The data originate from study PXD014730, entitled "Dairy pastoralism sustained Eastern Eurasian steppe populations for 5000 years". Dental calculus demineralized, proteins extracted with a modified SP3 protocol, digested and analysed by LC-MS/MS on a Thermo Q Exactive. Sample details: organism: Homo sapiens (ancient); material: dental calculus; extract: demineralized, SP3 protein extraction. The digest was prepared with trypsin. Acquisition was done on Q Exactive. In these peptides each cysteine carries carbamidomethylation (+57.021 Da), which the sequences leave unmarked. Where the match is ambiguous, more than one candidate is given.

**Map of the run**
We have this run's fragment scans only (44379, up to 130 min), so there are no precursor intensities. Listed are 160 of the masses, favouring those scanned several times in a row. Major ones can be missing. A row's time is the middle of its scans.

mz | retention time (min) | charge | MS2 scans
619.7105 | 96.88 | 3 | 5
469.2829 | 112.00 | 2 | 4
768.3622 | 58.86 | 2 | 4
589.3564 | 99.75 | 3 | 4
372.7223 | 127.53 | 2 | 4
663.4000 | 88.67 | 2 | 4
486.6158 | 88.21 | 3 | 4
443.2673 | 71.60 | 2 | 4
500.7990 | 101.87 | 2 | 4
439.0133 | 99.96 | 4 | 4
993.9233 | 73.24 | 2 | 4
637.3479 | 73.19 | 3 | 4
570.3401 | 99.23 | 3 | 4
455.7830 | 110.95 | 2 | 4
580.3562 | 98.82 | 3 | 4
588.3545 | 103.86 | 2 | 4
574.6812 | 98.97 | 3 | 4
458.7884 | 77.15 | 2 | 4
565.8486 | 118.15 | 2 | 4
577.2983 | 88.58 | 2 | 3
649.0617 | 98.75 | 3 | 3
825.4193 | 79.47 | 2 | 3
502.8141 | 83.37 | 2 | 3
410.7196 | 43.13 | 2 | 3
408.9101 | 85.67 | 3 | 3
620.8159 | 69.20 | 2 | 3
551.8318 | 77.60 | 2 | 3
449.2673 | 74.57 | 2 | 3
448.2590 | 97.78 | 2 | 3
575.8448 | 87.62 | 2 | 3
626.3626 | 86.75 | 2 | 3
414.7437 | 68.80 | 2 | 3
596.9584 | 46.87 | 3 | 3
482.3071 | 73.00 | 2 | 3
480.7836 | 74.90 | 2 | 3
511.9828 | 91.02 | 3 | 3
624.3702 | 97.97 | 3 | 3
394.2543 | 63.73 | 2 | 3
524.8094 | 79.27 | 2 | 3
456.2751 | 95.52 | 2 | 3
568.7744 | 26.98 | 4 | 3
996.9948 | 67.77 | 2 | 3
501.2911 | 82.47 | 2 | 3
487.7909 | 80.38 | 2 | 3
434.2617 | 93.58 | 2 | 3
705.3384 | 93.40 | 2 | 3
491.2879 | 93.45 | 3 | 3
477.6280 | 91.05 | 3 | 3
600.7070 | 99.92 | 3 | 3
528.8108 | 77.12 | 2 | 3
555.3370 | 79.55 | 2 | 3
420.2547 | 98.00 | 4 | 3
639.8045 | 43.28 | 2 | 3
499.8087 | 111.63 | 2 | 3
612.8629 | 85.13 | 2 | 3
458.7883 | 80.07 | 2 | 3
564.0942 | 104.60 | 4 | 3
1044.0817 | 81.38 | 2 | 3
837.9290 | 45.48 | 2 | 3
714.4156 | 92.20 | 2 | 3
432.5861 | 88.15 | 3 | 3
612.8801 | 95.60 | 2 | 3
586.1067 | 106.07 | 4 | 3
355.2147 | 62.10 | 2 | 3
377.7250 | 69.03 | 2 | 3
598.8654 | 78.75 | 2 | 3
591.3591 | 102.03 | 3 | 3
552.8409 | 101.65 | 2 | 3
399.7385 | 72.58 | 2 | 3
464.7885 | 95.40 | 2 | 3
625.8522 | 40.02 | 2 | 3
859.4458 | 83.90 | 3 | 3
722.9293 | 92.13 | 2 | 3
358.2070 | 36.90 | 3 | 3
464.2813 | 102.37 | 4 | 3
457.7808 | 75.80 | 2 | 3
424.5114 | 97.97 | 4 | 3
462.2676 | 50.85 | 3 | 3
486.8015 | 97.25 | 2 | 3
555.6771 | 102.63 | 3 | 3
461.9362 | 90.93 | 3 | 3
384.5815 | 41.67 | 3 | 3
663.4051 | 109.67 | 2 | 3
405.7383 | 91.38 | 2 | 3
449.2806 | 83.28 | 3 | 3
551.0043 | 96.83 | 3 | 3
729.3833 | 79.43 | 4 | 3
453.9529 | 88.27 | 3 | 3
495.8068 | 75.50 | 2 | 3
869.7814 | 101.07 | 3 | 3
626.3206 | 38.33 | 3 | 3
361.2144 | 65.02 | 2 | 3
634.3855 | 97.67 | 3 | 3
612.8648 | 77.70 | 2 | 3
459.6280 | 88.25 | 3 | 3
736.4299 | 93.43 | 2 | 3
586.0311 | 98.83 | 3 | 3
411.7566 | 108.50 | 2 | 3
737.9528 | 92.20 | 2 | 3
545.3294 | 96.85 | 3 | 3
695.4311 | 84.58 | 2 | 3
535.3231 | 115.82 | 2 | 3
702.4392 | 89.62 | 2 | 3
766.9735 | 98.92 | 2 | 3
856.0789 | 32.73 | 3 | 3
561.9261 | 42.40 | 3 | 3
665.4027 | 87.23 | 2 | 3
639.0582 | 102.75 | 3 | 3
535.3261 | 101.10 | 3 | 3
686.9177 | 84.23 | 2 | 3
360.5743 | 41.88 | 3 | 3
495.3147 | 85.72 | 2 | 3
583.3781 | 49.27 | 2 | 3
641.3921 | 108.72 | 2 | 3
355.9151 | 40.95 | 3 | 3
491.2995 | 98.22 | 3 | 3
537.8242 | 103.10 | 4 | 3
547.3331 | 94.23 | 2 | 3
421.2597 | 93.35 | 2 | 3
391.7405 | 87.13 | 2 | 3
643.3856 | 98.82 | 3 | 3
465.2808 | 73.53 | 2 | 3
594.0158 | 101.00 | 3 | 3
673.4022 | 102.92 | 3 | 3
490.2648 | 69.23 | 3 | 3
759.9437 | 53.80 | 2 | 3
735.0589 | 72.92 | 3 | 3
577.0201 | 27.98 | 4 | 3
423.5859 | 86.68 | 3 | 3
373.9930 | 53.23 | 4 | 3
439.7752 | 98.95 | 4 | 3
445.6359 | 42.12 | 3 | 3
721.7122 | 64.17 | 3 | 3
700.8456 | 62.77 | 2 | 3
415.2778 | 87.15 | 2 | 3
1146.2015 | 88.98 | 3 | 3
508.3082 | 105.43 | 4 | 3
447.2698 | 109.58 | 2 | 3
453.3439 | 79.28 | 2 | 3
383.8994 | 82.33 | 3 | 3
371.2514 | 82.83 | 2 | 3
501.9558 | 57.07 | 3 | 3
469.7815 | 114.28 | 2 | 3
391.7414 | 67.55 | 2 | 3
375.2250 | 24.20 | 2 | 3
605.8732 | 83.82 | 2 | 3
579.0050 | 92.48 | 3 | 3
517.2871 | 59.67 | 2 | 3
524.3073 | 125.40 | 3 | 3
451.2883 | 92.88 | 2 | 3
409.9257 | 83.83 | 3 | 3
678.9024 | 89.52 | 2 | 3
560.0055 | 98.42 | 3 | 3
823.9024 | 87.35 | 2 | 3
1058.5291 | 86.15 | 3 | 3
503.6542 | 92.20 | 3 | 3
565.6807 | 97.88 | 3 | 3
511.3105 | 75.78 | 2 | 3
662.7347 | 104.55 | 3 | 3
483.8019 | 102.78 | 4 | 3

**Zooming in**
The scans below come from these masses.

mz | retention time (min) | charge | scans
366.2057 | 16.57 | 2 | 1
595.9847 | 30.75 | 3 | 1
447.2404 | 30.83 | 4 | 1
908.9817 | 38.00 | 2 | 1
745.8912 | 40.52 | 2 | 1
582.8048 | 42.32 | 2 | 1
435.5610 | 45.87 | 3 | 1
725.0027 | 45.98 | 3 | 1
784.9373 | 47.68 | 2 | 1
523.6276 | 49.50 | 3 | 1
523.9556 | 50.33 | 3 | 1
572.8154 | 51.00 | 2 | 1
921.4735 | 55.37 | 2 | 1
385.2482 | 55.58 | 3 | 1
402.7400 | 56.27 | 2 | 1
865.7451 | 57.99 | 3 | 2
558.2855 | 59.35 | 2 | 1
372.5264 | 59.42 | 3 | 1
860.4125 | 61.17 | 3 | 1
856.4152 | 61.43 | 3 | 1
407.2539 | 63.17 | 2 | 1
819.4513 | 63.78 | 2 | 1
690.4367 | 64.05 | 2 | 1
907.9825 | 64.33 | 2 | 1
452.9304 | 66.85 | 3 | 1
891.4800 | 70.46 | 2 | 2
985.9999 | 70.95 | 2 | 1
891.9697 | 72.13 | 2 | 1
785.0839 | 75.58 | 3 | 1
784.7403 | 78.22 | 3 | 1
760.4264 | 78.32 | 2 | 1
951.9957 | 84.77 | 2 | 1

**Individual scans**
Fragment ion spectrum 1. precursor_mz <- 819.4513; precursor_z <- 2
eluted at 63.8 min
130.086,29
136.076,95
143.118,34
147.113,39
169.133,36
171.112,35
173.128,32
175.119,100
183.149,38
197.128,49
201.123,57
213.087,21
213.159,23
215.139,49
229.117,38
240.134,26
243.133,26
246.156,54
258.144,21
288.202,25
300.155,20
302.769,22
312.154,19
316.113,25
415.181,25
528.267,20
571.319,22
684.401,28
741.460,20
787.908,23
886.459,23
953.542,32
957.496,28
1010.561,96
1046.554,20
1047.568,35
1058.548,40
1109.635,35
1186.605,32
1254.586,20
Fragment matches: 175.119 [y1 +R], 246.156 [y2 +A], 571.319 [y5 +PID], 684.401 [y6 +L], 886.459 [y8 +SD], 957.496 [y9 +A], 1058.548 [y10 +T], 1186.605 [y11 +Q], 240.134 [b3 +AAP], 300.155 [internal IDA]
Call: AAPVLQTASDLPIDAR
Chance of being right: 0.99
Competing matches: none

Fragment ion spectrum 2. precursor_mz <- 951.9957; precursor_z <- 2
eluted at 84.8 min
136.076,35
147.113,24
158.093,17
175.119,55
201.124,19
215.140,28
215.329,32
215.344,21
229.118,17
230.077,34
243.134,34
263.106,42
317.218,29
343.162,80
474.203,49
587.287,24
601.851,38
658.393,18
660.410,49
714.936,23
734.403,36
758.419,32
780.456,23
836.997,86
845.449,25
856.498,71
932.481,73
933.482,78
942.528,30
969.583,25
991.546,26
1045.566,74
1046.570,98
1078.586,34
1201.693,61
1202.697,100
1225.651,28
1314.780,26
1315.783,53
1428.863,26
Fragment matches: 147.113 [y1 +K], 317.218 [y3 +GL], 660.410 [y6 +PFV], 991.546 [y9 +TTE], 1078.586 [y10 +S], 1225.651 [y11 +F]
Call: LKDDGFFSTTEPFVGLK isolated at M+2
Chance of being right: 0.90
Competing matches: none

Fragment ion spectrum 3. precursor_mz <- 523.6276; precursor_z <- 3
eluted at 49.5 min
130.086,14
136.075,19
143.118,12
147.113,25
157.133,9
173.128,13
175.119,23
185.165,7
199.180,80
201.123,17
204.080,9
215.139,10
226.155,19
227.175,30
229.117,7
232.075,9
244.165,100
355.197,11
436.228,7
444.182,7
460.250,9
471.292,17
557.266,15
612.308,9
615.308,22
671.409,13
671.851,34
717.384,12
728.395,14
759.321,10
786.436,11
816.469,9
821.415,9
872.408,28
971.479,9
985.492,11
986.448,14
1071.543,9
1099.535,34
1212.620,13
Fragment matches: 147.113 [y1 +K], 244.165 [y2 +P], 471.292 [y4 +VQ], 786.436 [y7 +VTD], 615.308 [y11++], 671.851 [y12++ +I], 728.395 [y13++ +L], 227.175 [b2 +IL], 130.086 [y1-NH3], 226.155 [y2-H2O], 355.197 [y3-NH3], 199.180 [a2], 173.128 [internal VT-CO], 201.123 [internal VT], 444.182 [internal GDRD]
Call: ILIGDRDVTDVQPK
Chance of being right: 0.99
Competing matches: none

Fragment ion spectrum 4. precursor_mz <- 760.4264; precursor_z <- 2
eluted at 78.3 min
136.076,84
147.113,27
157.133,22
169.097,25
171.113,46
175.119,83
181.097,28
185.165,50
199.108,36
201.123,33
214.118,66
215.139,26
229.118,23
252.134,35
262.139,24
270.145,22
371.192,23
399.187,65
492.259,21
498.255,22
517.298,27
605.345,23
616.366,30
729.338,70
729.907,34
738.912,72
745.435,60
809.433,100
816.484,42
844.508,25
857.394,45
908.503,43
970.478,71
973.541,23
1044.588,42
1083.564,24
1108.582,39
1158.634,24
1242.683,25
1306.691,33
Fragment matches: 175.119 [y1 +R], 492.259 [y4 +GM(ox)I], 605.345 [y5 +L], 809.433 [y7 +GF], 908.503 [y8 +V], 1108.582 [y10 +AE], 1306.691 [y12 +PT], 745.435 [y7-CH4SO], 844.508 [y8-CH4SO], 973.541 [y9-CH4SO], 1044.588 [y10-CH4SO], 1242.683 [y12-CH4SO], 185.165 [a2], 252.134 [internal PTA-H2O], 270.145 [internal PTA], 399.187 [internal PTAE], 498.255 [internal PTAEV]
Call: LVPTAEVGFLGM(ox)IR isolated at M+1
Chance of being right: 0.99
Competing matches: none

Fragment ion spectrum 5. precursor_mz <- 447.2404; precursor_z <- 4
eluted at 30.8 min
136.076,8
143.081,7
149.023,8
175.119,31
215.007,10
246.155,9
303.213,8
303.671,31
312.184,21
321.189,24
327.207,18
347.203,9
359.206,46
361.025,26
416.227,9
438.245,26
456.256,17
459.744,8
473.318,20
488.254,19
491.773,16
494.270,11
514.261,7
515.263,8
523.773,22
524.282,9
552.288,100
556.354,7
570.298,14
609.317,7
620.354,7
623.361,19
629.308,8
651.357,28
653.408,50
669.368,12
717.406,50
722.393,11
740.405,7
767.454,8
Fragment matches: 175.119 [y1 +R], 303.213 [y2 +K], 473.318 [y4 +GI], 620.354 [y5 +M(ox)], 717.406 [y6 +P], 359.206 [y6++], 416.227 [y7++ +N], 459.744 [y8++ +S], 488.254 [y9++ +G], 523.773 [y10++ +A], 456.256 [b4], 570.298 [b5 +N], 669.368 [b6 +V], 740.405 [b7 +A], 556.354 [y5-CH4SO], 653.408 [y6-CH4SO], 327.207 [y6-CH4SO++], 767.454 [y7-CH4SO], 491.773 [y10-CH4SO++], 515.263 [y10-NH3++], 438.245 [b4-H2O], 552.288 [b5-H2O], 651.357 [b6-H2O], 722.393 [b7-H2O], 143.081 [internal AA]
Call: EGLRNVAAGSNPM(ox)GIKR
Chance of being right: 0.99
Competing matches: none

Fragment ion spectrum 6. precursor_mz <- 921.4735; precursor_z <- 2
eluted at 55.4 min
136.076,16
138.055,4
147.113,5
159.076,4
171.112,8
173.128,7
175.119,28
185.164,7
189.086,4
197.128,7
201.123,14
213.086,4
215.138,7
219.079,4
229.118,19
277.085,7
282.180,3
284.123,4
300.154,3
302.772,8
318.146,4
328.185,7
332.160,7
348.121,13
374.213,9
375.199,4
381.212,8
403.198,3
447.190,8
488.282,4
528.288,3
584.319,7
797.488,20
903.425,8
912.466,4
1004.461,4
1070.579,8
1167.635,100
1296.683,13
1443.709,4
Fragment matches: 175.119 [y1 +R], 375.199 [y3 +AE], 488.282 [y4 +I], 797.488 [y7 +PVI], 1070.579 [y10 +GSE], 1167.635 [y11 +P], 584.319 [y11++], 1296.683 [y12 +E], 1443.709 [y13 +M(ox)], 229.118 [b2 +EV], 328.185 [b3 +V], 381.212 [b4-H2O], 201.123 [a2], 912.466 [parent-H2O++], 171.112 [internal VA], 197.128 [internal PV], 219.079 [internal AM(ox)], 277.085 [internal M(ox)E], 284.123 [internal EPG], 318.146 [internal VAM(ox)], 348.121 [internal AM(ox)E], 447.190 [internal VAM(ox)E]
Call: EVVAM(ox)EPGSEPVIIAER
Chance of being right: 0.99
Competing matches: none

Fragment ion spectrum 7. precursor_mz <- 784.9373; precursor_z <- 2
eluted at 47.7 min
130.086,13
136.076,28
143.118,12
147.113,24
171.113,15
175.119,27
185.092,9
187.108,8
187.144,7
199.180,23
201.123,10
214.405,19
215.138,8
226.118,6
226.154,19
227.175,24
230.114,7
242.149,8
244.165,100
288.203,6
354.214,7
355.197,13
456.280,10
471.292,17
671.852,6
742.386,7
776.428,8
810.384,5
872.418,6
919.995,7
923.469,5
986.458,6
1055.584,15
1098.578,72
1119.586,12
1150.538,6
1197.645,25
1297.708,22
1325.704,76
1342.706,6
Same neutral mass as scan 3, at another charge, but 2 min earlier. Shared peaks include scan 3's b2, y1, y2, y4 and y12++.
Fragment matches: 147.113 [y1 +K], 244.165 [y2 +P], 471.292 [y4 +VQ], 1342.706 [y12], 671.852 [y12++], 227.175 [b2 +IL], 1098.578 [b10], 1197.645 [b11 +V], 1325.704 [b12 +Q], 130.086 [y1-NH3], 226.154 [y2-H2O], 354.214 [y3-H2O], 355.197 [y3-NH3], 199.180 [a2], 1297.708 [a12], 776.428 [parent-NH3++], 143.118 [internal IG-CO], 171.113 [internal IG], 201.123 [internal VT], 226.118 [internal QP]
Call: ILIGDRDVTDVQPK
Chance of being right: 0.90
Competing matches: none

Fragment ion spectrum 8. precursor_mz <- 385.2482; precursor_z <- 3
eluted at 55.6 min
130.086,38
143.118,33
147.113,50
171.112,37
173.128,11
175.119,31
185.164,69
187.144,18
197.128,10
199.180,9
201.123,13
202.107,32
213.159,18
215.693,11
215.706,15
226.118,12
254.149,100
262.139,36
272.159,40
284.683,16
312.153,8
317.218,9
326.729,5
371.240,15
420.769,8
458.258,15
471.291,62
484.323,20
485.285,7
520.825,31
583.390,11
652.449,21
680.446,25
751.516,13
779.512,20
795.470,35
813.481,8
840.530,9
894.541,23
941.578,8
Fragment matches: 147.113 [y1 +K], 262.139 [y2 +D], 458.258 [y4 +PV], 840.530 [y7 +LRI], 420.769 [y7++], 941.578 [y8 +T], 471.291 [y8++], 520.825 [y9++ +V], 213.159 [b2 +IV], 583.390 [b5 +TLR], 130.086 [y1-NH3], 185.164 [a2], 312.153 [internal PVD], 371.240 [internal TLR], 484.323 [internal TLRI]
Call: IVTLRIPVDK
Chance of being right: 0.99
Competing matches: none

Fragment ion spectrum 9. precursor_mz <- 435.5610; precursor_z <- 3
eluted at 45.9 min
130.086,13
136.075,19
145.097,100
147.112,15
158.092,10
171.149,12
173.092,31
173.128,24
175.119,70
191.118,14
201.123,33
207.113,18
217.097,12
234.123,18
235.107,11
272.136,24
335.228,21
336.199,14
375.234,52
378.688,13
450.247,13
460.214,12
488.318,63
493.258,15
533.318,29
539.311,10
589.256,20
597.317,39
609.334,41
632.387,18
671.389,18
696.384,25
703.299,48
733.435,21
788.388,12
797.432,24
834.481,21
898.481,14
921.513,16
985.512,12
Fragment matches: 175.119 [y1 +R], 450.247 [y3 +M(ox)K], 597.317 [y4 +F], 696.384 [y5 +V], 797.432 [y6 +T], 898.481 [y7 +T], 985.512 [y8 +S], 493.258 [y8++], 173.092 [b2 +TA], 158.092 [y1-NH3], 533.318 [y4-CH4SO], 632.387 [y5-CH4SO], 733.435 [y6-CH4SO], 834.481 [y7-CH4SO], 921.513 [y8-CH4SO], 145.097 [a2]
Call: TAFSTTVFM(ox)KR
Chance of being right: 0.99
Competing matches: none

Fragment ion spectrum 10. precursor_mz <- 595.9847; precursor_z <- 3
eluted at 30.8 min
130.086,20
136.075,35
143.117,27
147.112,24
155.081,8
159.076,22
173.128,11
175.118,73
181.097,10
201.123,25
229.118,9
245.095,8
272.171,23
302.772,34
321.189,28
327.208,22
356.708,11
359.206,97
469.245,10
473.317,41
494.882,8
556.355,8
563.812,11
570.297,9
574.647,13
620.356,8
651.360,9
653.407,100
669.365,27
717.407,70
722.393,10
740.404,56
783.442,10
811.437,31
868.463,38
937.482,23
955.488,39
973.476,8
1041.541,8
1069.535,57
Same neutral mass as scan 5, at another charge and at about the same time. Recurring here: that scan's b5, b6, b7, y1, y4, y5, y6 and y6++.
Fragment matches: 175.118 [y1 +R], 473.317 [y4 +GIK], 620.356 [y5 +M(ox)], 717.407 [y6 +P], 359.206 [y6++], 570.297 [b5], 669.365 [b6 +V], 740.404 [b7 +A], 811.437 [b8 +A], 868.463 [b9 +G], 955.488 [b10 +S], 1069.535 [b11 +N], 556.355 [y5-CH4SO], 653.407 [y6-CH4SO], 327.208 [y6-CH4SO++], 651.360 [b6-H2O], 722.393 [b7-H2O], 937.482 [b10-H2O], 469.245 [b10-H2O++], 159.076 [a2], 783.442 [a8], 1041.541 [a11], 574.647 [parent-CH4SO+++], 245.095 [internal PM(ox)]
Call: EGLRNVAAGSNPM(ox)GIKR
Chance of being right: 0.99
Competing matches: none

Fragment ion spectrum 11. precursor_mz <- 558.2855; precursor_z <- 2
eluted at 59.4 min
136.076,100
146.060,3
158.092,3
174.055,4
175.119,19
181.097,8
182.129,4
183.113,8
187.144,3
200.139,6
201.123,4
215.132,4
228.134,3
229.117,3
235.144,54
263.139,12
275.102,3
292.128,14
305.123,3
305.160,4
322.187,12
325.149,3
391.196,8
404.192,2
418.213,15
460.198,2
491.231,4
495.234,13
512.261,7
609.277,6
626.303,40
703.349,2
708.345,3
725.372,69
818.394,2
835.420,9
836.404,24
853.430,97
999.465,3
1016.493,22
Fragment matches: 175.119 [y1 +R], 322.187 [y2 +F], 512.261 [y3 +W(kyn)], 626.303 [y4 +N], 725.372 [y5 +V], 853.430 [y6 +Q], 1016.493 [y7 +Y], 263.139 [b2 +VY], 391.196 [b3 +Q], 158.092 [y1-NH3], 305.160 [y2-NH3], 495.234 [y3-NH3], 609.277 [y4-NH3], 708.345 [y5-NH3], 836.404 [y6-NH3], 999.465 [y7-NH3], 235.144 [a2], 200.139 [internal QV-CO], 228.134 [internal QV], 292.128 [internal YQ], 305.123 [internal NW(kyn)], 404.192 [internal VNW(kyn)], 136.076 [imm. Y]
Call: VYQVNW(kyn)FR
Chance of being right: 0.90
Competing matches: none

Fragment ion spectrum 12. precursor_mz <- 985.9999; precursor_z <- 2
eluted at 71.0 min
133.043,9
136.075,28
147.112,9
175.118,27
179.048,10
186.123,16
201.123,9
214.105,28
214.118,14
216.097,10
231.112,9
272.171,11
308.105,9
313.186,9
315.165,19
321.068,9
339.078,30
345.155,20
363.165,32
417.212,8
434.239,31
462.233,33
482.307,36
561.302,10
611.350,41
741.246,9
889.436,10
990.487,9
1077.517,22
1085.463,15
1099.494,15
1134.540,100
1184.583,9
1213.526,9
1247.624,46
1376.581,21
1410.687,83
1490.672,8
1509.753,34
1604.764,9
Fragment matches: 175.118 [y1 +R], 272.171 [y2 +P], 482.307 [y4 +PL], 611.350 [y5 +E], 889.436 [y7 +YD], 990.487 [y8 +T], 1077.517 [y9 +S], 1134.540 [y10 +G], 1247.624 [y11 +I], 1410.687 [y12 +Y], 1509.753 [y13 +V], 363.165 [b3 +FTN], 462.233 [b4 +V], 561.302 [b5 +V], 231.112 [b2-H2O], 345.155 [b3-H2O], 434.239 [a4], 186.123 [internal NV-CO], 214.118 [internal NV], 216.097 [internal TN], 313.186 [internal NVV], 315.165 [internal TNV], 136.075 [imm. Y]
Call: FTNVVYIGSTYDEPLPR
Chance of being right: 0.99
Competing matches: none

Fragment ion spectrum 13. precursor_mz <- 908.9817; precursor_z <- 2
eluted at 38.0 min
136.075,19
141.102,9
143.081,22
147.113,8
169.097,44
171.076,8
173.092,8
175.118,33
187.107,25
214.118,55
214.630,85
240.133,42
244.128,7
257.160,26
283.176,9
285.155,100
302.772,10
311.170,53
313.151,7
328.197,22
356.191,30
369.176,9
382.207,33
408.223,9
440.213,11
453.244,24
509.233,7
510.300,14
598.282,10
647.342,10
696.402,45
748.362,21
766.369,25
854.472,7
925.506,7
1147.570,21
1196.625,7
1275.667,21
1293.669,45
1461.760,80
Fragment matches: 147.113 [y1 +K], 143.081 [b2 +AA], 214.118 [b3 +A], 285.155 [b4 +A], 356.191 [b5 +A], 854.472 [b10], 925.506 [b11 +A], 257.160 [a4], 328.197 [a5]
Call: AAAAAEAVKAAEAEAEKSK isolated at M+1
Chance of being right: 0.50
Competing matches: AAAAVTRGTPGENSHHLK (prob. 0.20)
More than one sequence is compatible with the scan.

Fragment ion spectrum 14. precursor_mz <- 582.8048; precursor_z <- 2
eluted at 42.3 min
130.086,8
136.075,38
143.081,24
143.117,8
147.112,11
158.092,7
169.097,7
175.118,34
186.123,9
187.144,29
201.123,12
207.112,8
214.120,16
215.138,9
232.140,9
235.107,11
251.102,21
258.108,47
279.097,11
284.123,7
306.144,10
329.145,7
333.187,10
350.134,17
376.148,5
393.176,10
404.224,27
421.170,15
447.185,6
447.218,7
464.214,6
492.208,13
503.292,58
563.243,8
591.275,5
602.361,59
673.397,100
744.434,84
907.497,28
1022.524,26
Fragment matches: 175.118 [y1 +R], 232.140 [y2 +G], 333.187 [y3 +T], 404.224 [y4 +A], 503.292 [y5 +V], 602.361 [y6 +V], 673.397 [y7 +A], 744.434 [y8 +A], 907.497 [y9 +Y], 1022.524 [y10 +D], 143.081 [b2 +AA], 258.108 [b3 +D], 421.170 [b4 +Y], 492.208 [b5 +A], 563.243 [b6 +A], 158.092 [y1-NH3], 393.176 [a4], 464.214 [a5], 207.112 [internal YA-CO], 235.107 [internal YA], 251.102 [internal DY-CO], 279.097 [internal DY], 306.144 [internal YAA], 350.134 [internal ADY], 136.075 [imm. Y]
Call: AADYAAVVATGR
Chance of being right: 0.99
Competing matches: none

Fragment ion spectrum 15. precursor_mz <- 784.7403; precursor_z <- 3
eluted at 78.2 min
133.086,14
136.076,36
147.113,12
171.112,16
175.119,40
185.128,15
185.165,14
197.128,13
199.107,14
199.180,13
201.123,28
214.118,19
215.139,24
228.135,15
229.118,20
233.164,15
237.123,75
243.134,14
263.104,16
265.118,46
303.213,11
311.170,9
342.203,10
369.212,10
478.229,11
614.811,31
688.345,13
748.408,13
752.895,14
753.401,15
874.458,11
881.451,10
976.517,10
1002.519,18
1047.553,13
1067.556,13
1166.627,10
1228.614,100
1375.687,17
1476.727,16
Fragment matches: 175.119 [y1 +R], 303.213 [y2 +K], 874.458 [y7], 1002.519 [y9 +GA], 1228.614 [y11 +PE], 614.811 [y11++], 1375.687 [y12 +F], 688.345 [y12++], 1476.727 [y13 +T], 881.451 [y16++ +TAL], 265.118 [b2 +TY], 478.229 [b4 +VN], 237.123 [a2], 185.128 [internal AL], 197.128 [internal IT-H2O], 214.118 [internal VN], 215.139 [internal IT], 228.135 [internal NI], 243.134 [internal EI], 136.076 [imm. Y]
Call: TYVNITALTFPEGAEAEIEKR
Chance of being right: 0.99
Competing matches: none

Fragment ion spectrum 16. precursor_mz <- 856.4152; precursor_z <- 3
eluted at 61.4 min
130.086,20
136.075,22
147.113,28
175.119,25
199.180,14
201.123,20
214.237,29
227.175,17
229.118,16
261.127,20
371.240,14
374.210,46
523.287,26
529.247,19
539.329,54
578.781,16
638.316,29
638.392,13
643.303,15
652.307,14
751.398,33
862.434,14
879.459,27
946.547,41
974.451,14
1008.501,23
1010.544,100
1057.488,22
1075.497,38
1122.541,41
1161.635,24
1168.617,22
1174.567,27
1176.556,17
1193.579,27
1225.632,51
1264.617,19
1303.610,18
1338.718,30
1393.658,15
Fragment matches: 147.113 [y1 +K], 523.287 [y4 +NYV], 638.316 [y5 +D], 751.398 [y6 +L], 879.459 [y7 +Q], 1008.501 [y8 +E], 1122.541 [y9 +N], 1193.579 [y10 +A], 1264.617 [y11 +A], 1393.658 [y12 +E], 974.451 [b9], 1075.497 [b10 +T], 1174.567 [b11 +V], 1303.610 [b12 +E], 652.307 [b12++], 130.086 [y1-NH3], 862.434 [y7-NH3], 1176.556 [y10-NH3], 1057.488 [b10-H2O], 529.247 [b10-H2O++], 578.781 [b11-H2O++], 643.303 [b12-H2O++], 201.123 [internal TV], 229.118 [internal VE], 136.075 [imm. Y]
Call: GM(ox)W(kyn)GPRPTATVEAANEQLDNYVK
Chance of being right: 0.45
Competing matches: GMW(kyn)GP(ox)RPTATVEAANEQLDNYVK (prob. 0.20); GMW(kyn)GPRP(ox)TATVEAANEQLDNYVK (prob. 0.20)
The peaks do not settle the modification site.

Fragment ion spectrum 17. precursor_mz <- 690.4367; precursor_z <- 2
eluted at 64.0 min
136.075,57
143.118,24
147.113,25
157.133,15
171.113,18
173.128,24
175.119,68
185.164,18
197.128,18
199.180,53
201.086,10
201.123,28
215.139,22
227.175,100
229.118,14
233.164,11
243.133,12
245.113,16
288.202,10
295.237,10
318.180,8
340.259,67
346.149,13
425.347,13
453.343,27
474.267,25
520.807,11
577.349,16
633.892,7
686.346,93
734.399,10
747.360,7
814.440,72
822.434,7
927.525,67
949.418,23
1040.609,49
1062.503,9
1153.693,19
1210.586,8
Fragment matches: 175.119 [y1 +R], 474.267 [y4 +AVE], 686.346 [y6 +PD], 814.440 [y7 +K], 927.525 [y8 +I], 1040.609 [y9 +L], 520.807 [y9++], 1153.693 [y10 +I], 577.349 [y10++], 633.892 [y11++ +L], 227.175 [b2 +IL], 340.259 [b3 +I], 453.343 [b4 +L], 199.180 [a2], 425.347 [a4], 143.118 [internal AV-CO], 171.113 [internal AV], 201.123 [internal VE-CO], 229.118 [internal VE]
Call: ILILIKPDAVER
Chance of being right: 0.99
Competing matches: none

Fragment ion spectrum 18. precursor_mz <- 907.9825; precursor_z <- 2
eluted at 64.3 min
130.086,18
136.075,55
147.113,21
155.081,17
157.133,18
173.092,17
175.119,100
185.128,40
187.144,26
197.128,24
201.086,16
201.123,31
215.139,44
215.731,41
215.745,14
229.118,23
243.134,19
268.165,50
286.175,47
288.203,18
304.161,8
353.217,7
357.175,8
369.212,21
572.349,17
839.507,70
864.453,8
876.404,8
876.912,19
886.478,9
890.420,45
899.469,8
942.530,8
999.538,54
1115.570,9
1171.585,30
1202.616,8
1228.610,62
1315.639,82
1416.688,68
Fragment matches: 175.119 [y1 +R], 288.203 [y2 +I], 572.349 [y5 +NAV], 839.507 [y8 +PGL], 999.538 [y9 +C], 1171.585 [y11 +GD], 1228.610 [y12 +G], 1315.639 [y13 +S], 1416.688 [y14 +T], 185.128 [b2 +IA], 286.175 [b3 +T], 268.165 [b3-H2O], 157.133 [a2], 155.081 [internal PG], 173.092 [internal AT], 187.144 [internal TL-CO], 197.128 [internal TL-H2O], 215.139 [internal TL]
Call: IATLTSGGDCPGLNAVIR
Chance of being right: 0.90
Competing matches: none

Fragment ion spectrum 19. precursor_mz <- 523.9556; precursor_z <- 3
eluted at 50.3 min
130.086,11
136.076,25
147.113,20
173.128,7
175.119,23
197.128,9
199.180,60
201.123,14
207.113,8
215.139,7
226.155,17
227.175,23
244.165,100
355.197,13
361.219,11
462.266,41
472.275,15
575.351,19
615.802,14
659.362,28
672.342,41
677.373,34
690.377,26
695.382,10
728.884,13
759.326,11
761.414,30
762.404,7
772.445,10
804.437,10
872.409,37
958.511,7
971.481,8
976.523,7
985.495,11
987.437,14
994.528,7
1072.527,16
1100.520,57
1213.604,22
Against scan 3, this peptide measures about 0.98 Da heavier. Recurring here: scan 3's b2, y1 and y2. Moved by the same mass, divided by the ion's charge: scan 3's y4 to 472.275, y11++ to 615.802, y12++ to 672.342, y13++ to 728.884.
Fragment matches: 147.113 [y1 +K], 244.165 [y2 +P], 472.275 [y4 +VQ(deam)], 615.802 [y11++], 672.342 [y12++ +I], 728.884 [y13++ +L], 227.175 [b2 +IL], 130.086 [y1-NH3], 226.155 [y2-H2O], 355.197 [y3-H2O], 199.180 [a2]
Call: ILIGDRDVTDVQ(deam)PK
Chance of being right: 0.85
Competing matches: none

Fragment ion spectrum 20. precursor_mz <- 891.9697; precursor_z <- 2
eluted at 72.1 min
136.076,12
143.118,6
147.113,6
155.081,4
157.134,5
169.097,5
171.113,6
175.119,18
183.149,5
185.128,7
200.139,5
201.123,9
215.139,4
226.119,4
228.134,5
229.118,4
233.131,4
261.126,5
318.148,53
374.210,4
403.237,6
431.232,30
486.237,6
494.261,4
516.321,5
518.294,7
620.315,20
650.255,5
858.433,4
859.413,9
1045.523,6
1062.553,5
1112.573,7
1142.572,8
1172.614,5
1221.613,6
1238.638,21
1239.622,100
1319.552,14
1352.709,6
Fragment matches: 175.119 [y1 +R], 518.294 [y4 +LTE], 859.413 [y7 +PQ(deam)D], 1045.523 [y9 +SV], 1142.572 [y10 +P], 1239.622 [y11 +P], 620.315 [y11++], 1352.709 [y12 +L], 171.113 [b2 +AV], 318.148 [b3 +M(ox)], 431.232 [b4 +I], 1221.613 [y11-H2O], 143.118 [a2], 403.237 [a4], 201.123 [internal DL-CO], 215.139 [internal LT], 229.118 [internal DL], 233.131 [internal M(ox)I-CO], 261.126 [internal M(ox)I], 374.210 [internal M(ox)IL]
Call: AVM(ox)ILPPSVPQ(deam)DLTER
Chance of being right: 0.90
Competing matches: none

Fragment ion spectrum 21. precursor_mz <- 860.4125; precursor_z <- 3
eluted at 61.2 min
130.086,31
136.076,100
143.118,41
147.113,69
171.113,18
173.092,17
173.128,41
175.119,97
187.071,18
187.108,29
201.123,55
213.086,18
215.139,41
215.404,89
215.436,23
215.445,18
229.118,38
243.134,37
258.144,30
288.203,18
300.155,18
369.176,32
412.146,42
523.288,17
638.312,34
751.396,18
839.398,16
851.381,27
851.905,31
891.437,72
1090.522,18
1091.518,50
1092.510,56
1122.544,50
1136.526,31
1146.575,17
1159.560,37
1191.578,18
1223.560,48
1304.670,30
Fragment matches: 147.113 [y1 +K], 523.288 [y4 +NYV], 638.312 [y5 +D], 751.396 [y6 +L], 1122.544 [y9 +NEQ], 130.086 [y1-NH3], 300.155 [internal VEA], 136.076 [imm. Y]
Call: GMW(diox)GPRPTATVEAANEQLDNYVK
Chance of being right: 0.20
Competing matches: GM(diox)WGPRPTATVEAANEQLDNYVK (prob. 0.15)
The peaks do not settle the modification site.

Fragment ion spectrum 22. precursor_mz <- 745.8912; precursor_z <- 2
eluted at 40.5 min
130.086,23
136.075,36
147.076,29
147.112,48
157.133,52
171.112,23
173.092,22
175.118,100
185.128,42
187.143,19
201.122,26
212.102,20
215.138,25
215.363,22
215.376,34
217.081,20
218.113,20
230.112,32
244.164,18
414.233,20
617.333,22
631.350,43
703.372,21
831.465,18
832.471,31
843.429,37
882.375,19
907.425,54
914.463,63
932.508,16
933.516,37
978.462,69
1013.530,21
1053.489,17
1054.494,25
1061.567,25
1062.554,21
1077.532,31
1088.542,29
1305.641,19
Fragment matches: 175.118 [y1 +R], 703.372 [y7], 907.425 [y9 +GM(ox)], 978.462 [y10 +A], 1077.532 [y11 +V], 185.128 [b2 +LA], 414.233 [b4 +TQ], 843.429 [y9-CH4SO], 914.463 [y10-CH4SO], 1013.530 [y11-CH4SO], 157.133 [a2]
Call: LATQVAGM(ox)GAGELTR
Chance of being right: 0.80
Competing matches: none

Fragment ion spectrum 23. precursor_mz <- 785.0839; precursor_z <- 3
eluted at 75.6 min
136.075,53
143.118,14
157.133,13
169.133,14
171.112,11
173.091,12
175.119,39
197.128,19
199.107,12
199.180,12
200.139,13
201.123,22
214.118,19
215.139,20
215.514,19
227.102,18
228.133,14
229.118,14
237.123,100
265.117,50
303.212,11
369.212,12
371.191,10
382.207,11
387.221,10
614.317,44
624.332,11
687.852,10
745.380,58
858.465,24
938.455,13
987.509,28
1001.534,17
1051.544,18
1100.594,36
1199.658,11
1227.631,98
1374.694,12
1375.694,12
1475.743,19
Fragment matches: 175.119 [y1 +R], 303.212 [y2 +K], 1375.694 [y12], 265.117 [b2 +TY], 745.380 [b7-H2O], 858.465 [b8-H2O], 237.123 [a2], 387.221 [internal TALT], 136.075 [imm. Y]
Call: TYVNITALTFPEGAEAEIEKR isolated at M+1
Chance of being right: 0.40
Competing matches: none

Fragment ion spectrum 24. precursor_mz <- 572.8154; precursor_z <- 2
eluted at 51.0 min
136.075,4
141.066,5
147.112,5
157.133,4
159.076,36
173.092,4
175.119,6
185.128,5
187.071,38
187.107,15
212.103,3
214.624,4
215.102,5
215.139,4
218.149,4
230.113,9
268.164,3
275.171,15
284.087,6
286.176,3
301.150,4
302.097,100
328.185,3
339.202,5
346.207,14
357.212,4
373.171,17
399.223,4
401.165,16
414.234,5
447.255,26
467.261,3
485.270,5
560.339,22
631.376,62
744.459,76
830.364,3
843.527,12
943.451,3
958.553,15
Fragment matches: 147.112 [y1 +K], 218.149 [y2 +A], 275.171 [y3 +G], 346.207 [y4 +A], 447.255 [y5 +T], 560.339 [y6 +I], 631.376 [y7 +A], 744.459 [y8 +I], 843.527 [y9 +V], 958.553 [y10 +D], 187.071 [b2 +DA], 302.097 [b3 +D], 401.165 [b4 +V], 284.087 [b3-H2O], 159.076 [a2], 373.171 [a4], 157.133 [internal IA-CO], 173.092 [internal TA], 185.128 [internal IA], 187.107 [internal DV-CO], 212.103 [internal TAG-H2O], 215.102 [internal DV], 215.139 [internal IT], 230.113 [internal TAG], 268.164 [internal AIT-H2O], 286.176 [internal AIT], 301.150 [internal TAGA], 328.185 [internal DVI], 357.212 [internal AITA], 399.223 [internal ADVI]
Call: DADVIAITAGAK
Chance of being right: 0.99
Competing matches: none

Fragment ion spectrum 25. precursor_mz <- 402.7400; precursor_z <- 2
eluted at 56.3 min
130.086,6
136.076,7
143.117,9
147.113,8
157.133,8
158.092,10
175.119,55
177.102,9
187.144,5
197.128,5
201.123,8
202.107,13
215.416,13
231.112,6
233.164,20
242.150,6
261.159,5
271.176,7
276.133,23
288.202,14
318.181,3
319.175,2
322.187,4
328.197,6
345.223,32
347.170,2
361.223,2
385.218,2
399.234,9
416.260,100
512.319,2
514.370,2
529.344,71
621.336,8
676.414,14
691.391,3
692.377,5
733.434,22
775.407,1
Fragment matches: 175.119 [y1 +R], 288.202 [y2 +I], 345.223 [y3 +G], 416.260 [y4 +A], 529.344 [y5 +L], 676.414 [y6 +F], 733.434 [y7 +G], 276.133 [b3 +AGF], 158.092 [y1-NH3], 271.176 [y2-NH3], 328.197 [y3-NH3], 399.234 [y4-NH3], 512.319 [y5-NH3], 233.164 [internal FL-CO], 242.150 [internal LAG], 261.159 [internal FL], 318.181 [internal GFL]
Call: AGFLAGIR
Chance of being right: 0.99
Competing matches: none

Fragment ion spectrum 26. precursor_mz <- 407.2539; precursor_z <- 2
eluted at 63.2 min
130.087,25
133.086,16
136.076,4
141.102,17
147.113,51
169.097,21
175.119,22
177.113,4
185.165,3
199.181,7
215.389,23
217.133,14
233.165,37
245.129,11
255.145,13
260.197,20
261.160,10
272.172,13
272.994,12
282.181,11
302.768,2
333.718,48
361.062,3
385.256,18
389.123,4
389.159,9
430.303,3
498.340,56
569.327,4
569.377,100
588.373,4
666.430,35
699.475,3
Fragment matches: 175.119 [y1 +R], 272.172 [y2 +P], 385.256 [y3 +L], 498.340 [y4 +L], 569.377 [y5 +A], 666.430 [y6 +P], 333.718 [y6++], 245.129 [b2 +FP], 255.145 [y2-NH3], 217.133 [a2], 141.102 [internal PA-CO], 169.097 [internal PA], 282.181 [internal PAL]
Call: FPALLPR
Chance of being right: 0.99
Competing matches: none

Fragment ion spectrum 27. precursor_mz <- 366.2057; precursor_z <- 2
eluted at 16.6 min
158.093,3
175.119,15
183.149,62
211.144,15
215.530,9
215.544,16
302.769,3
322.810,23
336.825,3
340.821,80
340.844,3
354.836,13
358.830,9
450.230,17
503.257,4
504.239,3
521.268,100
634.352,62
Fragment matches: no assignments
Call: no peptide assigned

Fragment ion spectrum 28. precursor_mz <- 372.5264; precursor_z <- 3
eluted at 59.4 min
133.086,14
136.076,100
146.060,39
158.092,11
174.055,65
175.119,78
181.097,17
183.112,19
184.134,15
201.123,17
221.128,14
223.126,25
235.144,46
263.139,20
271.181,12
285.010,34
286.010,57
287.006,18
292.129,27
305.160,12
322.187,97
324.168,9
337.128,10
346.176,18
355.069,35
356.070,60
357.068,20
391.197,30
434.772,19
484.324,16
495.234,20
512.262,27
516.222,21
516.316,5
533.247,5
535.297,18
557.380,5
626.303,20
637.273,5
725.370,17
The same neutral mass as scan 11, in a different charge state and at about the same time. The peaks in common include that scan's b2, b3, y1, y2, y3, y4 and y5.
Fragment matches: 175.119 [y1 +R], 322.187 [y2 +F], 512.262 [y3 +W(kyn)], 626.303 [y4 +N], 725.370 [y5 +V], 263.139 [b2 +VY], 391.197 [b3 +Q], 158.092 [y1-NH3], 305.160 [y2-NH3], 495.234 [y3-NH3], 235.144 [a2], 292.129 [internal YQ], 136.076 [imm. Y]
Call: VYQVNW(kyn)FR
Chance of being right: 0.90
Competing matches: none

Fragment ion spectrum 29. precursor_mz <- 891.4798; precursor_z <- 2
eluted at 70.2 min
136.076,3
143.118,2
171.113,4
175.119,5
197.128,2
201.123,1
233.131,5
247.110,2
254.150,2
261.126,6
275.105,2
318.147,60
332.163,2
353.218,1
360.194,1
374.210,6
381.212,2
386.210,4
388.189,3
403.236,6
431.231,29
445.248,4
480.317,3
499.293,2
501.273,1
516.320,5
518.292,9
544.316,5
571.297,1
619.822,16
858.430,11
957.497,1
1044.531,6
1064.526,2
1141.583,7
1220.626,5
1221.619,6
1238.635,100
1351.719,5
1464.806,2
Relative to scan 20, this peptide measures about 0.98 Da lighter. Shared peaks include scan 20's b2, b3, b4, y1 and y4. Moved by the same mass, divided by the ion's charge: that scan's y7 to 858.430, y9 to 1044.531, y10 to 1141.583, y11 to 1238.635, y11++ to 619.822.
Fragment matches: 175.119 [y1 +R], 518.292 [y4 +LTE], 858.430 [y7 +PQD], 957.497 [y8 +V], 1044.531 [y9 +S], 1141.583 [y10 +P], 571.297 [y10++], 1238.635 [y11 +P], 619.822 [y11++], 1351.719 [y12 +L], 1464.806 [y13 +I], 171.113 [b2 +AV], 318.147 [b3 +M(ox)], 431.231 [b4 +I], 544.316 [b5 +L], 1220.626 [y11-H2O], 1221.619 [y11-NH3], 254.150 [b3-CH4SO], 480.317 [b5-CH4SO], 143.118 [a2], 403.236 [a4], 516.320 [a5], 197.128 [internal VP], 233.131 [internal M(ox)I-CO], 247.110 [internal VM(ox)], 261.126 [internal M(ox)I], 360.194 [internal VM(ox)I], 374.210 [internal M(ox)IL], 381.212 [internal PPSV]
Call: AVM(ox)ILPPSVPQDLTER
Chance of being right: 0.99
Competing matches: none

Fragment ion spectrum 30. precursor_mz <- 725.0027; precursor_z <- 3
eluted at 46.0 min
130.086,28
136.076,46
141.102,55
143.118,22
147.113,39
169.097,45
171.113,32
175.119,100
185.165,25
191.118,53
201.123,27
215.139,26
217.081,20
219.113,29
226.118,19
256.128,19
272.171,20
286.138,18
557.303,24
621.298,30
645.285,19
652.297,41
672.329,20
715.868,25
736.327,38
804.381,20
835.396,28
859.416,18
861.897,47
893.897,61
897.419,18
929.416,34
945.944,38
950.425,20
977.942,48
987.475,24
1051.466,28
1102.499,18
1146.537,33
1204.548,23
Fragment matches: 175.119 [y1 +R], 621.298 [y5], 736.327 [y6 +D], 835.396 [y7 +V], 950.425 [y8 +D], 1051.466 [y9 +T], 893.897 [y16++], 929.416 [y17++ +A], 977.942 [y18++ +P], 652.297 [y18+++], 219.113 [b2 +FA], 557.303 [y5-CH4SO], 672.329 [y6-CH4SO], 987.475 [y9-CH4SO], 861.897 [y16-CH4SO++], 897.419 [y17-CH4SO++], 945.944 [y18-CH4SO++], 191.118 [a2], 141.102 [internal AP-CO], 169.097 [internal AP], 217.081 [internal TD], 256.128 [internal PAS], 286.138 [internal VDA], 136.076 [imm. Y]
Call: FAPASGQGYDKTDVDALM(ox)DR
Chance of being right: 0.90
Competing matches: none

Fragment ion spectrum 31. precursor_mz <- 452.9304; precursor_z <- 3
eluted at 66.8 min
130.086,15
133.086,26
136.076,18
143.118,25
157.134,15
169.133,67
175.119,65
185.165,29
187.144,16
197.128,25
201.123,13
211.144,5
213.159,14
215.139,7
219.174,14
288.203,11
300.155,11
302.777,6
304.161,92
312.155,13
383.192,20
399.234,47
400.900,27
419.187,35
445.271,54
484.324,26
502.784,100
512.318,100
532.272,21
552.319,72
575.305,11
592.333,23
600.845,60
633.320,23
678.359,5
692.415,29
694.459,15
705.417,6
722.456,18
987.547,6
Fragment matches: 175.119 [y1 +R], 592.333 [y5], 705.417 [y6 +L], 502.784 [y9++ +DAI], 552.319 [y10++ +V], 600.845 [y11++ +P], 400.900 [y11+++], 575.305 [y5-NH3], 300.155 [internal DAI], 312.155 [internal PVD], 383.192 [internal PVDA]
Call: GVPVDAILFGGRR
Chance of being right: 0.98
Competing matches: none

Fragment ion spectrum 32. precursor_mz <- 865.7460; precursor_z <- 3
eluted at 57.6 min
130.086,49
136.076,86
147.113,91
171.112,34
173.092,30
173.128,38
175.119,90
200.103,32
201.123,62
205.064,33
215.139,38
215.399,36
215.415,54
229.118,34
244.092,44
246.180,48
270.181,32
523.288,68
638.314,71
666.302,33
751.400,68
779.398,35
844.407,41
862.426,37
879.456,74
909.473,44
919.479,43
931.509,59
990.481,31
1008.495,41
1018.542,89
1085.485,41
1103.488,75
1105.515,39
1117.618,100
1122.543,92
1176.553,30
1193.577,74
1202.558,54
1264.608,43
Fragment matches: 147.113 [y1 +K], 246.180 [y2 +V], 523.288 [y4 +NY], 638.314 [y5 +D], 751.400 [y6 +L], 879.456 [y7 +Q], 1008.495 [y8 +E], 1122.543 [y9 +N], 1193.577 [y10 +A], 1264.608 [y11 +A], 205.064 [b2 +GM(ox)], 1103.488 [b10], 1202.558 [b11 +V], 666.302 [b12++ +E], 130.086 [y1-NH3], 862.426 [y7-NH3], 990.481 [y8-H2O], 1105.515 [y9-NH3], 1176.553 [y10-NH3], 1085.485 [b10-H2O], 844.407 [parent-CH4SO+++], 173.092 [internal TA], 173.128 [internal TV-CO], 201.123 [internal TV], 229.118 [internal VE], 244.092 [internal NE], 136.076 [imm. Y]
Call: GM(ox)W(diox)GPRPTATVEAANEQLDNYVK
Chance of being right: 0.75
Competing matches: none

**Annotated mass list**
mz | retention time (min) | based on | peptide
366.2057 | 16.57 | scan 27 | unknown
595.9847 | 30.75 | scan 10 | EGLRNVAAGSNPM(ox)GIKR
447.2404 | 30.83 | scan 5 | EGLRNVAAGSNPM(ox)GIKR
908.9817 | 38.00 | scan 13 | AAAAAEAVKAAEAEAEKSK isolated at M+1 (uncertain)
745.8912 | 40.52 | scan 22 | LATQVAGM(ox)GAGELTR (uncertain)
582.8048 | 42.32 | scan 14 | AADYAAVVATGR
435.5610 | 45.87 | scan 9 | TAFSTTVFM(ox)KR
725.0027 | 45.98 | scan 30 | FAPASGQGYDKTDVDALM(ox)DR
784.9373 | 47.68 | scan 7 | ILIGDRDVTDVQPK
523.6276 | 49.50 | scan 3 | ILIGDRDVTDVQPK
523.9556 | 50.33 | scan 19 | ILIGDRDVTDVQ(deam)PK
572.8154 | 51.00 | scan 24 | DADVIAITAGAK
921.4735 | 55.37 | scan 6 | EVVAM(ox)EPGSEPVIIAER
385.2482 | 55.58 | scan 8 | IVTLRIPVDK
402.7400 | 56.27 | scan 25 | AGFLAGIR
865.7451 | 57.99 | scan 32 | GM(ox)W(diox)GPRPTATVEAANEQLDNYVK (uncertain)
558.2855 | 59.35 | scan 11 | VYQVNW(kyn)FR
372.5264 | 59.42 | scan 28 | VYQVNW(kyn)FR
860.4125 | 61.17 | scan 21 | GMW(diox)GPRPTATVEAANEQLDNYVK (only a guess)
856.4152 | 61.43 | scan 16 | GM(ox)W(kyn)GPRPTATVEAANEQLDNYVK (site uncertain)
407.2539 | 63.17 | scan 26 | FPALLPR
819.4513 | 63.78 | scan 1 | AAPVLQTASDLPIDAR
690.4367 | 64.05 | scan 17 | ILILIKPDAVER
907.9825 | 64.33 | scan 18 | IATLTSGGDCPGLNAVIR
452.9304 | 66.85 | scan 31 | GVPVDAILFGGRR
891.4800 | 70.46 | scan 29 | AVM(ox)ILPPSVPQDLTER
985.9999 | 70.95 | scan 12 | FTNVVYIGSTYDEPLPR
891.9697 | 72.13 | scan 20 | AVM(ox)ILPPSVPQ(deam)DLTER
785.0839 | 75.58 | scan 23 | TYVNITALTFPEGAEAEIEKR isolated at M+1 (only a guess)
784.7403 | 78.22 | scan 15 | TYVNITALTFPEGAEAEIEKR
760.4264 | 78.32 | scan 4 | LVPTAEVGFLGM(ox)IR isolated at M+1
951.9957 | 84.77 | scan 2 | LKDDGFFSTTEPFVGLK isolated at M+2